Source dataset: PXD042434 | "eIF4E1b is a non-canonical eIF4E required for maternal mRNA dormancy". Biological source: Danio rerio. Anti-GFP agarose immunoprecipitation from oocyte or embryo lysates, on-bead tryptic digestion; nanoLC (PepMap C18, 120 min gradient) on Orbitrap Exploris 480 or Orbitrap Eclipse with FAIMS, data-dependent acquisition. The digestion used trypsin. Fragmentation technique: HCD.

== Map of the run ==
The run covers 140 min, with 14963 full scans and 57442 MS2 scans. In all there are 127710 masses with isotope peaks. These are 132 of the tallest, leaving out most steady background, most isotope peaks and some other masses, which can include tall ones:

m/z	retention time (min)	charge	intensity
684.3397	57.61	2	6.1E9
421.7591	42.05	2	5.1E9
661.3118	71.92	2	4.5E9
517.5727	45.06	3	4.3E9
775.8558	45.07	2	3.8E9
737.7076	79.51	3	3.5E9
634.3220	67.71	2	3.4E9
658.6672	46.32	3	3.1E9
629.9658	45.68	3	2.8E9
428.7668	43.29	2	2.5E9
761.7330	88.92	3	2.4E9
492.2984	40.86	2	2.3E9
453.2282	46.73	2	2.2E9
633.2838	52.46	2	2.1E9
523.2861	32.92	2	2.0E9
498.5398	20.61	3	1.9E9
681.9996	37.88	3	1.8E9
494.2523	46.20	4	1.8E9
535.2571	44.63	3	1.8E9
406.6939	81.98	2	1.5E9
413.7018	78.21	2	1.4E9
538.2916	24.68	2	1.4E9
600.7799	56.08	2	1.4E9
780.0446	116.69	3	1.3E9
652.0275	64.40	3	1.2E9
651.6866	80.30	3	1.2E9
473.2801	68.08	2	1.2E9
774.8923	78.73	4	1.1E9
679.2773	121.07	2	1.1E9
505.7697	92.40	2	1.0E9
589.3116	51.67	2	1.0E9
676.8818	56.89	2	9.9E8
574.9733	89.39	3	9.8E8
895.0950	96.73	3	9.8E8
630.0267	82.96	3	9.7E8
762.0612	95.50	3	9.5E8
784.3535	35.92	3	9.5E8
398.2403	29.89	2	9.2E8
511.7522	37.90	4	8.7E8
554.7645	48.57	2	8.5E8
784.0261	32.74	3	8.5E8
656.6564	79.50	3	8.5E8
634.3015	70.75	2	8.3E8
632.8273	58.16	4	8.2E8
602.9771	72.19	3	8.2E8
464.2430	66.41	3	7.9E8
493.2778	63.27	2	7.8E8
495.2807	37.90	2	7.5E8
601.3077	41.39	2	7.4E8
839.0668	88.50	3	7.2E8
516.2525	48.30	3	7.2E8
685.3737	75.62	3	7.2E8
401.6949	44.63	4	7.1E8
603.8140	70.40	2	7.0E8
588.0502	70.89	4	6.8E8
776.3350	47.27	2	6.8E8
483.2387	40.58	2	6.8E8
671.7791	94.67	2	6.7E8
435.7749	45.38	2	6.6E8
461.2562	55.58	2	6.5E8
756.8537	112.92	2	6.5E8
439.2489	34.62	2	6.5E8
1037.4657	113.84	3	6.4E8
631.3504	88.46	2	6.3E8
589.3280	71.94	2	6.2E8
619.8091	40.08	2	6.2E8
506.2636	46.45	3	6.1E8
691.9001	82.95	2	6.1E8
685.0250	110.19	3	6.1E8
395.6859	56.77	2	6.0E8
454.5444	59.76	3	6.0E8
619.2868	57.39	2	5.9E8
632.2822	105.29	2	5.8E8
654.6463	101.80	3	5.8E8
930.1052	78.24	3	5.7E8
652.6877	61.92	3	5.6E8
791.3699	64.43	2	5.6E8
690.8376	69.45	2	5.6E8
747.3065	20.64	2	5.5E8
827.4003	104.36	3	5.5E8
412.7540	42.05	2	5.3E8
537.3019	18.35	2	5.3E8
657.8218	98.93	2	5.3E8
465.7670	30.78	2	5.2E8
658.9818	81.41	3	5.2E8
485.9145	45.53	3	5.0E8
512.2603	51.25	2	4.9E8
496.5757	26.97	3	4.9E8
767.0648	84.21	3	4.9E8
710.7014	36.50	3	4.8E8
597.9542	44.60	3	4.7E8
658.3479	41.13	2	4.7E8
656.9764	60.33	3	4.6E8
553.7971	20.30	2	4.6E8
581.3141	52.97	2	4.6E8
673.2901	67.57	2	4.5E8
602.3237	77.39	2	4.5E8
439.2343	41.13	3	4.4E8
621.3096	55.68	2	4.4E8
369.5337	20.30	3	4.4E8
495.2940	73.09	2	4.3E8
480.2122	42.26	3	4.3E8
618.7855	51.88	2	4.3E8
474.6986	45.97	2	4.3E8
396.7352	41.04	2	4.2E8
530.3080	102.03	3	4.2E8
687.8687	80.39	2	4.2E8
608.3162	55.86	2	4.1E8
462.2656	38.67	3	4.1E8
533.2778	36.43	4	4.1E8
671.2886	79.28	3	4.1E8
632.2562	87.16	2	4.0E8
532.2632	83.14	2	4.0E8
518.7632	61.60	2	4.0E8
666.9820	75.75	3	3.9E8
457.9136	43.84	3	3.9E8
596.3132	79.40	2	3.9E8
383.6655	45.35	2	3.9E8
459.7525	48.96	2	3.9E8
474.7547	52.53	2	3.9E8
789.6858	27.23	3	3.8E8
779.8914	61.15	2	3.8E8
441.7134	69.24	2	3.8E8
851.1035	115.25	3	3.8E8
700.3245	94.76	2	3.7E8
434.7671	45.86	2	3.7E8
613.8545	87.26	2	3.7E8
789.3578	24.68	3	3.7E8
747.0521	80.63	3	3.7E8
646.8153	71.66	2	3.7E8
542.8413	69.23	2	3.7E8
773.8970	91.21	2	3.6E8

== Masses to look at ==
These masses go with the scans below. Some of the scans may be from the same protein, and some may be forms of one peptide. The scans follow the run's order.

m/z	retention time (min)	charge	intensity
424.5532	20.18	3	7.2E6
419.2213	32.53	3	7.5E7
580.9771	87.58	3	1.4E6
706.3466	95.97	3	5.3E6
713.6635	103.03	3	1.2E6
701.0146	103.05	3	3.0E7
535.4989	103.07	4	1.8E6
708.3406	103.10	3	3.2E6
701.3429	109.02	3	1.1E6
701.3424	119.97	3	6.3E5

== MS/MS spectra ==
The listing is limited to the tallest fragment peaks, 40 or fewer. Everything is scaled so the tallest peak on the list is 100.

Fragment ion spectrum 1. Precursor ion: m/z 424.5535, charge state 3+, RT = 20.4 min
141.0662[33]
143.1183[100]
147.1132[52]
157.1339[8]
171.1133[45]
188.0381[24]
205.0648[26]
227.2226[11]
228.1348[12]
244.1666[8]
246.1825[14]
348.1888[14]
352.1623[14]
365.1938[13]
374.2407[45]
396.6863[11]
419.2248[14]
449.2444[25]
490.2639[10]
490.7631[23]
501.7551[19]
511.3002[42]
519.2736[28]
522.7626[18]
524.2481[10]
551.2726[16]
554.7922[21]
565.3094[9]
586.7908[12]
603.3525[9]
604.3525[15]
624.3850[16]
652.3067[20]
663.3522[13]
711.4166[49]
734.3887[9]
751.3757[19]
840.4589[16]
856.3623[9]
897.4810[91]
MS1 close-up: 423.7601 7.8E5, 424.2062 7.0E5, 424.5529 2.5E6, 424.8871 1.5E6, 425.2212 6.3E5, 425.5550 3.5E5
Peak assignments:
147.1132 → y1 +K
246.1825 → y2 +V
374.2407 → y4 +GA
511.3002 → y5 +H
624.3850 → y6 +L
711.4166 → y7 +S
840.4589 → y8 +E
897.4810 → y9 +G
449.2444 → y9^2+
522.7626 → y10^2+ +M(ox)
551.2726 → y11^2+ +G
586.7908 → y12^2+ +A
171.1133 → b2 +VA
228.1348 → b3 +G
490.7631 → y10-CH4SO^2+
519.2736 → y11-CH4SO^2+
554.7922 → y12-CH4SO^2+
143.1183 → a2
205.0648 → int GM(ox)
365.1938 → int HGAV
Candidate: VAGM(ox)GESLHGAVK
ID confidence: firm
Competing matches: none in contention
From: Myosin-9a isoform X1 (myh9a, A0A8M2BD16)

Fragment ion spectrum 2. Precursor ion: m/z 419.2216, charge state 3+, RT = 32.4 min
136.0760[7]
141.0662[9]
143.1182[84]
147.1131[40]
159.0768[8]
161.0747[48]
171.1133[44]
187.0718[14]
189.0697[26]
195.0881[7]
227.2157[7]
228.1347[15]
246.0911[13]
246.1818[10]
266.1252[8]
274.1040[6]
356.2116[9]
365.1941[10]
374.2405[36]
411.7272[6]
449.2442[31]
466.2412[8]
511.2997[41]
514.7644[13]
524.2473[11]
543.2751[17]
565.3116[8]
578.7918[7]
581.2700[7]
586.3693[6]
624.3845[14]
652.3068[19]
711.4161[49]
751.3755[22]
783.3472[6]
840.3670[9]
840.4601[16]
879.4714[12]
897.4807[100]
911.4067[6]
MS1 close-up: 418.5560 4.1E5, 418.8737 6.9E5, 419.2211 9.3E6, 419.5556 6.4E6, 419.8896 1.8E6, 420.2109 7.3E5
Relative to scan 1, the neutral mass is about 16.00 Da lighter. Shared peaks include that scan's y2, y4, y5, y6, y7, y8, y9 and y9^2+. Shifted by that mass, divided by the ion's charge: that scan's y10^2+ to 514.7644, y11^2+ to 543.2751, y12^2+ to 578.7918.
Peak assignments:
147.1131 → y1 +K
246.1818 → y2 +V
374.2405 → y4 +GA
511.2997 → y5 +H
624.3845 → y6 +L
711.4161 → y7 +S
356.2116 → y7^2+
840.4601 → y8 +E
897.4807 → y9 +G
449.2442 → y9^2+
514.7644 → y10^2+ +M
543.2751 → y11^2+ +G
578.7918 → y12^2+ +A
171.1133 → b2 +VA
228.1347 → b3 +G
411.7272 → y8-H2O^2+
879.4714 → y9-H2O
143.1182 → a2
159.0768 → int GE-CO
161.0747 → int GM-CO
187.0718 → int GE
189.0697 → int GM
195.0881 → int HG
246.0911 → int GMG
266.1252 → int HGA
274.1040 → int GES
365.1941 → int HGAV
Candidate: VAGMGESLHGAVK
ID confidence: firm
Competing matches: none in contention
From: Myosin-9a isoform X1 (myh9a, A0A8M2BD16)

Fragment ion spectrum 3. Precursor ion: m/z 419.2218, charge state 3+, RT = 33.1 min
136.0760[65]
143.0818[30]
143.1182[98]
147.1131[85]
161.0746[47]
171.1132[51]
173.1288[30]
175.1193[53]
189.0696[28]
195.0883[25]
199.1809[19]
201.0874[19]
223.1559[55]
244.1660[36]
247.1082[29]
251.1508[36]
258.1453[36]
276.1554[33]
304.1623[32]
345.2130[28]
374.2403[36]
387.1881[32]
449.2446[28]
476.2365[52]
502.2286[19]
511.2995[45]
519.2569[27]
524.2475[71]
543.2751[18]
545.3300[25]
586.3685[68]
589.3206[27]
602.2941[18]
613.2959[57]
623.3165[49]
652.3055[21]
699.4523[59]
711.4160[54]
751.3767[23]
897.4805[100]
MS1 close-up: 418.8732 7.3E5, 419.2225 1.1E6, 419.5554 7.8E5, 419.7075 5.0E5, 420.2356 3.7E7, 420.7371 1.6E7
Same precursor as scan 2. Shared peaks include scan 2's b2, y1, y4, y5, y7, y9, y9^2+ and y11^2+.
Peak assignments:
147.1131 → y1 +K
374.2403 → y4 +GAV
511.2995 → y5 +H
711.4160 → y7 +SL
897.4805 → y9 +GE
449.2446 → y9^2+
543.2751 → y11^2+ +GM
171.1132 → b2 +VA
143.1182 → a2
387.1881 → int GESL
Candidate: VAGMGESLHGAVK
ID confidence: firm
Competing matches: none in contention
From: Myosin-9a isoform X1 (myh9a, A0A8M2BD16)

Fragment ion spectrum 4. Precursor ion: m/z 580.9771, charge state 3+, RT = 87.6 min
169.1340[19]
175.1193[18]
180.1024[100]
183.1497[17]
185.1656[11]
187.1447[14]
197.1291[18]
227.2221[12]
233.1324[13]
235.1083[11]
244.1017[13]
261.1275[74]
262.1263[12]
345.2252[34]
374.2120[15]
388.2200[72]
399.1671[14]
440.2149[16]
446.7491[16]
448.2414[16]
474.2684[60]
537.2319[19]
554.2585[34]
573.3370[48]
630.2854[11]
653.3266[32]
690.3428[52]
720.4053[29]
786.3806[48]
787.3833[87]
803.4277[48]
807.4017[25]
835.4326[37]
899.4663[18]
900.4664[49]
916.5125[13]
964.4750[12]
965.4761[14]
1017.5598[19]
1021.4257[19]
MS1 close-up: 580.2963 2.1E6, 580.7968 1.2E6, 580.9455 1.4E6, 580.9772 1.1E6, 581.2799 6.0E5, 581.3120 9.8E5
Peak assignments:
448.2414 → y4
690.3428 → y6 +NQ
803.4277 → y7 +L
916.5125 → y8 +L
1017.5598 → y9 +T
440.2149 → b4
554.2585 → b5 +N
653.3266 → b6 +V
537.2319 → b5-NH3
807.4017 → b8-H2O
183.1497 → a2
Candidate: PLNDNVATLLNQSVDK
ID confidence: firm
Competing matches: none in contention
From: Myosin-9a isoform X1 (myh9a, A0A8M2BD16)

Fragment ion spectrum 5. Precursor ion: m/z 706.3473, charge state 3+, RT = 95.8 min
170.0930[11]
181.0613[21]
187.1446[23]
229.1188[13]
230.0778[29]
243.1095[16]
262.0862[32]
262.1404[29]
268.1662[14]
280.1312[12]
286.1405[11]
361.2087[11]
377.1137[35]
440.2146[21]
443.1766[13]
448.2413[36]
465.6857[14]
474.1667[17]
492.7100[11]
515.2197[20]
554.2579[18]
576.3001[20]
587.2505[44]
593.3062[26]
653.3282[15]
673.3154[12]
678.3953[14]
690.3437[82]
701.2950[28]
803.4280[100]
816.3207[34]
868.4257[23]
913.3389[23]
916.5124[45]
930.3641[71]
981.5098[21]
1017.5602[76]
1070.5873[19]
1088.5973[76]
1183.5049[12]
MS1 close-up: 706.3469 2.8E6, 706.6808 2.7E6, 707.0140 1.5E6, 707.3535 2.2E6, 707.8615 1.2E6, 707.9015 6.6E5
Against scan 4, this peptide measures about 376.11 Da heavier. The peaks in common include that scan's y4, y6, y7, y8 and y9. Shifted by that mass: that scan's b4 to 816.3207 (b7 here), b5 to 930.3641 (b8 here).
Peak assignments:
262.1404 → y2 +DK
361.2087 → y3 +V
448.2413 → y4 +S
576.3001 → y5 +Q
690.3437 → y6 +N
803.4280 → y7 +L
916.5124 → y8 +L
1017.5602 → y9 +T
1088.5973 → y10 +A
262.0862 → b2 +NM(ox)
377.1137 → b3 +D
474.1667 → b4 +P
587.2505 → b5 +L
701.2950 → b6 +N
816.3207 → b7 +D
930.3641 → b8 +N
673.3154 → y6-NH3
1070.5873 → y10-H2O
913.3389 → b8-NH3
1183.5049 → b11-H2O
230.0778 → int ND
243.1095 → int NQ
440.2146 → int DPLN
554.2579 → int PLNDN
653.3282 → int PLNDNV
Candidate: NM(ox)DPLNDNVATLLNQSVDK
ID confidence: firm
Competing matches: none in contention
From: Myosin-9a isoform X1 (myh9a, A0A8M2BD16)

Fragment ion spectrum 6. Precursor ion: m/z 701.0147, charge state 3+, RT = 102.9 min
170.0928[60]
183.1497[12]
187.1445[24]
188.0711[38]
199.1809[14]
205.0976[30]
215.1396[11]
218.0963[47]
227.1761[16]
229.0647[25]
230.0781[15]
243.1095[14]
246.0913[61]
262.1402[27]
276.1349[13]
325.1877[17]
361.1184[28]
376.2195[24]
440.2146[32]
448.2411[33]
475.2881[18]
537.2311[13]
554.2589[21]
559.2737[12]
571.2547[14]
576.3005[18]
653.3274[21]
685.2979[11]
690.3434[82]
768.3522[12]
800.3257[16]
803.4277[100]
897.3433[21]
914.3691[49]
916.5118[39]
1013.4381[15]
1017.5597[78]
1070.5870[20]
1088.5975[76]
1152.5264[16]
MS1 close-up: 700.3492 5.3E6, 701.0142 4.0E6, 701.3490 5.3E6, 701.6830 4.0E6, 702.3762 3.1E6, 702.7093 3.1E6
Compared with scan 5, this peptide measures about 16.00 Da lighter. The peaks in common include that scan's y2, y4, y5, y6, y7, y8, y9 and y10. Shifted by that mass: that scan's b2 to 246.0913, b3 to 361.1184, b5 to 571.2547, b6 to 685.2979, b7 to 800.3257.
Peak assignments:
262.1402 → y2 +DK
448.2411 → y4 +SV
576.3005 → y5 +Q
690.3434 → y6 +N
803.4277 → y7 +L
916.5118 → y8 +L
1017.5597 → y9 +T
1088.5975 → y10 +A
246.0913 → b2 +NM
361.1184 → b3 +D
571.2547 → b5 +PL
685.2979 → b6 +N
800.3257 → b7 +D
914.3691 → b8 +N
1013.4381 → b9 +V
559.2737 → y5-NH3
1070.5870 → y10-H2O
229.0647 → b2-NH3
897.3433 → b8-NH3
218.0963 → a2
187.1445 → int TL-CO
199.1809 → int LL-CO
215.1396 → int TL
227.1761 → int LL
230.0781 → int ND
243.1095 → int NQ
325.1877 → int PLN
440.2146 → int DPLN
554.2589 → int PLNDN
653.3274 → int PLNDNV
Candidate: NMDPLNDNVATLLNQSVDK
ID confidence: firm
Competing matches: none in contention
From: Myosin-9a isoform X1 (myh9a, A0A8M2BD16)

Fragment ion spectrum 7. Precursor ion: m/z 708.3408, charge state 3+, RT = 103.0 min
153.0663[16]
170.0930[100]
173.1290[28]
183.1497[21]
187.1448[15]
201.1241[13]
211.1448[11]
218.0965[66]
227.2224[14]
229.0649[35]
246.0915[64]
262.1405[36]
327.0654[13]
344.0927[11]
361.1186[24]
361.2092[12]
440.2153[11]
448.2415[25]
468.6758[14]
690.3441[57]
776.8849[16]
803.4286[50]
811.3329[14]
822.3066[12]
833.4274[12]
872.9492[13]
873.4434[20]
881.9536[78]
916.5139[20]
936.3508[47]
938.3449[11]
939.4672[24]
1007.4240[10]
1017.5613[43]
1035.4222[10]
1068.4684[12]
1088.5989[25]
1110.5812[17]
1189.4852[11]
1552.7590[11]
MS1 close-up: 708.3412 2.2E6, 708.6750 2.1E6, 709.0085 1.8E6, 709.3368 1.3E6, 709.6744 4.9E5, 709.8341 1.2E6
Compared with scan 6, the neutral mass is about 21.98 Da heavier. Recurring here: scan 6's b3, y2, y4, y6, y7, y8, y9 and y10. Shifted by that mass: that scan's b7 to 822.3066, b8 to 936.3508, b9 to 1035.4222.
Peak assignments:
262.1405 → y2 +DK
361.2092 → y3 +V
448.2415 → y4 +S
690.3441 → y6 +NQ
803.4286 → y7 +L
916.5139 → y8 +L
1017.5613 → y9 +T
1088.5989 → y10 +A
1552.7590 → y14
776.8849 → y14^2+
833.4274 → y15^2+ +L
881.9536 → y16^2+ +P
939.4672 → y17^2+ +D
246.0915 → b2 +NM
361.1186 → b3 +D
822.3066 → b7
936.3508 → b8 +N
1035.4222 → b9 +V
872.9492 → y16-H2O^2+
873.4434 → y16-NH3^2+
229.0649 → b2-NH3
344.0927 → b3-NH3
1189.4852 → b11-H2O
218.0965 → a2
1007.4240 → a9
183.1497 → int PL-CO
211.1448 → int PL
440.2153 → int DPLN
Candidate: NMDPLNDNVATLLNQSVDK and a sodium ion in place of a proton (+21.982 Da), position not fixed by the fragments
ID confidence: good
Competing matches: none in contention
From: Myosin-9a isoform X1 (myh9a, A0A8M2BD16)

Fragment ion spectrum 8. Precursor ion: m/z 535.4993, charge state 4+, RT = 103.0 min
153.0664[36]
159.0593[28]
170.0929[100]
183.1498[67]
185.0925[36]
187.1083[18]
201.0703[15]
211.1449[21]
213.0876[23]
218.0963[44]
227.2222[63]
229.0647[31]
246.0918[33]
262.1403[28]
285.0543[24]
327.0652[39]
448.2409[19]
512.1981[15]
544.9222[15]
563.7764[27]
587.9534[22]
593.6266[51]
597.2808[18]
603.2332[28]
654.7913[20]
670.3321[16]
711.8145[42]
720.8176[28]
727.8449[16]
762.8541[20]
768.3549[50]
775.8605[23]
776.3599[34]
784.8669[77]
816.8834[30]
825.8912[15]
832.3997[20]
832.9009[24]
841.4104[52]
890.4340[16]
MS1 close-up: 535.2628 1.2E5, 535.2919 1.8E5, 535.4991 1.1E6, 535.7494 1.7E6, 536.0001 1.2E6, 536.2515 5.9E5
Peak assignments: none
Candidate: none found

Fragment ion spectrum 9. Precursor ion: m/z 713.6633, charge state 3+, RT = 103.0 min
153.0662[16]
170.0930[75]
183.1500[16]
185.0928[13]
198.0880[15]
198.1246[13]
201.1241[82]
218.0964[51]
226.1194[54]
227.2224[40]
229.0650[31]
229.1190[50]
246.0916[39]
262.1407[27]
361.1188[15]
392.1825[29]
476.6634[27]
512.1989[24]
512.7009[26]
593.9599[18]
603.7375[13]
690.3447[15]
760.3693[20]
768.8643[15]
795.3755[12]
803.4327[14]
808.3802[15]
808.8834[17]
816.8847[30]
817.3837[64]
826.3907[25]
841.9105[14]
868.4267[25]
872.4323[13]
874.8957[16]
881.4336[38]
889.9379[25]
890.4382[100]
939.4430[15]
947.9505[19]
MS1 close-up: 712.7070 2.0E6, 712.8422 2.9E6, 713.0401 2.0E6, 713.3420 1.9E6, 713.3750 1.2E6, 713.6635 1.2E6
Peak assignments:
262.1407 → y2 +DK
690.3447 → y6
803.4327 → y7 +L
889.9379 → y16^2+
246.0916 → b2 +NM
361.1188 → b3 +D
229.0650 → b2-NH3
218.0964 → a2
Candidate: NMDPLNDNVATLLNQSVDK, carrying a calcium ion in place of two protons (+37.947 Da) at an undetermined site
ID confidence: tentative
Competing matches: none in contention
From: Myosin-9a isoform X1 (myh9a, A0A8M2BD16), if the peptide is right

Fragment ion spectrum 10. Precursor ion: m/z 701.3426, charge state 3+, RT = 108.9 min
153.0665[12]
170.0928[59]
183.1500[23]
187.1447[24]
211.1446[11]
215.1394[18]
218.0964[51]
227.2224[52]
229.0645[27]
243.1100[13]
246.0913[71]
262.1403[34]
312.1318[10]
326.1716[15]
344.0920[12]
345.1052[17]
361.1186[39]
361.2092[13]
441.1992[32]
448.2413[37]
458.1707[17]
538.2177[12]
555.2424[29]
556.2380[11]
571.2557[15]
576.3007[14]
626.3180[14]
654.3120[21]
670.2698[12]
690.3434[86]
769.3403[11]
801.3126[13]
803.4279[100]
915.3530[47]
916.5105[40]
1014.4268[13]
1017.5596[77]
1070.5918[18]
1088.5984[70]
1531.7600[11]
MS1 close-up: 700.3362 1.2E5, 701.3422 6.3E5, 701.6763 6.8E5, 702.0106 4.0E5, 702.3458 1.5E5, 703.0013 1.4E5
Relative to scan 6, the neutral mass is about 0.98 Da heavier. Recurring here: that scan's y2, y4, y5, y6, y7, y8, y9 and y10. Moved by the same mass: scan 6's b7 to 801.3126, b8 to 915.3530, b9 to 1014.4268.
Peak assignments:
262.1403 → y2 +DK
361.2092 → y3 +V
448.2413 → y4 +S
576.3007 → y5 +Q
690.3434 → y6 +N
803.4279 → y7 +L
916.5105 → y8 +L
1017.5596 → y9 +T
1088.5984 → y10 +A
1531.7600 → y14
246.0913 → b2 +NM
361.1186 → b3 +D
458.1707 → b4 +P
571.2557 → b5 +L
801.3126 → b7 +N(deam)D
915.3530 → b8 +N
1014.4268 → b9 +V
1070.5918 → y10-H2O
229.0645 → b2-NH3
344.0920 → b3-NH3
218.0964 → a2
183.1500 → int PL-CO
187.1447 → int TL-CO
211.1446 → int PL
215.1394 → int TL
243.1100 → int NQ
326.1716 → int DPL
345.1052 → int N(deam)DN
441.1992 → int DPLN(deam)
555.2424 → int PLN(deam)DN
654.3120 → int PLN(deam)DNV
Candidate: NMDPLN(deam)DNVATLLNQSVDK
ID confidence: fair
Competing matches: NMDPLNDN(deam)VATLLNQSVDK (speculative)
From: Myosin-9a isoform X1 (myh9a, A0A8M2BD16)

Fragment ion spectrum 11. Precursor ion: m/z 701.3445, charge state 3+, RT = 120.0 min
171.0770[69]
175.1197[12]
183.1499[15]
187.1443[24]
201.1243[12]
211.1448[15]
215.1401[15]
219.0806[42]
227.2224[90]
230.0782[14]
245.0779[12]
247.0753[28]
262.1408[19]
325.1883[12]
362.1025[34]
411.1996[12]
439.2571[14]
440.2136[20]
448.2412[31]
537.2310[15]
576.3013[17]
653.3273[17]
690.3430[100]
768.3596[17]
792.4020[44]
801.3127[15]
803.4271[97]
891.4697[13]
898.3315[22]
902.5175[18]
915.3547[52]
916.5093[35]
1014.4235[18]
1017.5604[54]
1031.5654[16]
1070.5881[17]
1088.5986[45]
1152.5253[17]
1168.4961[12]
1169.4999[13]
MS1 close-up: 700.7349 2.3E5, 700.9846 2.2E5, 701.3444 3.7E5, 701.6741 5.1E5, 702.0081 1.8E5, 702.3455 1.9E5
Relative to scan 6, this peptide measures about 0.99 Da heavier. Shared peaks include that scan's y2, y4, y5, y6, y7, y8, y9 and y10. Shifted by that mass: scan 6's b2 to 247.0753, b3 to 362.1025, b7 to 801.3127, b8 to 915.3547, b9 to 1014.4235.
Peak assignments:
262.1408 → y2 +DK
448.2412 → y4 +SV
576.3013 → y5 +Q
690.3430 → y6 +N
803.4271 → y7 +L
916.5093 → y8 +L
1017.5604 → y9 +T
1088.5986 → y10 +A
247.0753 → b2 +N(deam)M
362.1025 → b3 +D
801.3127 → b7
915.3547 → b8 +N
1014.4235 → b9 +V
1070.5881 → y10-H2O
898.3315 → b8-NH3
1168.4961 → b11-H2O
219.0806 → a2
183.1499 → int PL-CO
187.1443 → int TL-CO
211.1448 → int PL
215.1401 → int TL
230.0782 → int ND
325.1883 → int PLN
440.2136 → int DPLN
653.3273 → int PLNDNV
1169.4999 → b11-H2O M+1
Candidate: N(deam)MDPLNDNVATLLNQSVDK
ID confidence: firm
Competing matches: none in contention
From: Myosin-9a isoform X1 (myh9a, A0A8M2BD16)

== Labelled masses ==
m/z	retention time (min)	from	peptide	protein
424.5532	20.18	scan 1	VAGM(ox)GESLHGAVK	myh9a
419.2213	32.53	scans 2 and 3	VAGMGESLHGAVK	myh9a
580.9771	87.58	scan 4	PLNDNVATLLNQSVDK	myh9a
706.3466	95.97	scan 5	NM(ox)DPLNDNVATLLNQSVDK	myh9a
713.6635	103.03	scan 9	NMDPLNDNVATLLNQSVDK and a calcium ion in place of two protons (+37.947 Da), position not fixed by the fragments (only a guess)	myh9a, if the peptide is right
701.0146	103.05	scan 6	NMDPLNDNVATLLNQSVDK	myh9a
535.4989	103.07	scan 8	not assigned	-
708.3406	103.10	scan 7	NMDPLNDNVATLLNQSVDK, carrying a sodium ion in place of a proton (+21.982 Da) at an undetermined site	myh9a
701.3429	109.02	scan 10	NMDPLN(deam)DNVATLLNQSVDK (site uncertain)	myh9a
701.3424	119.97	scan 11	N(deam)MDPLNDNVATLLNQSVDK	myh9a

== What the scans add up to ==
- Scans 1, 2, 3, 4, 5, 6, 7, 10 and 11: 3 peptides of Myosin-9a isoform X1 (myh9a, A0A8M2BD16). These scans cover residues 593-611 and 629-641 of its 1961 residues. Scan 9 may belong here too.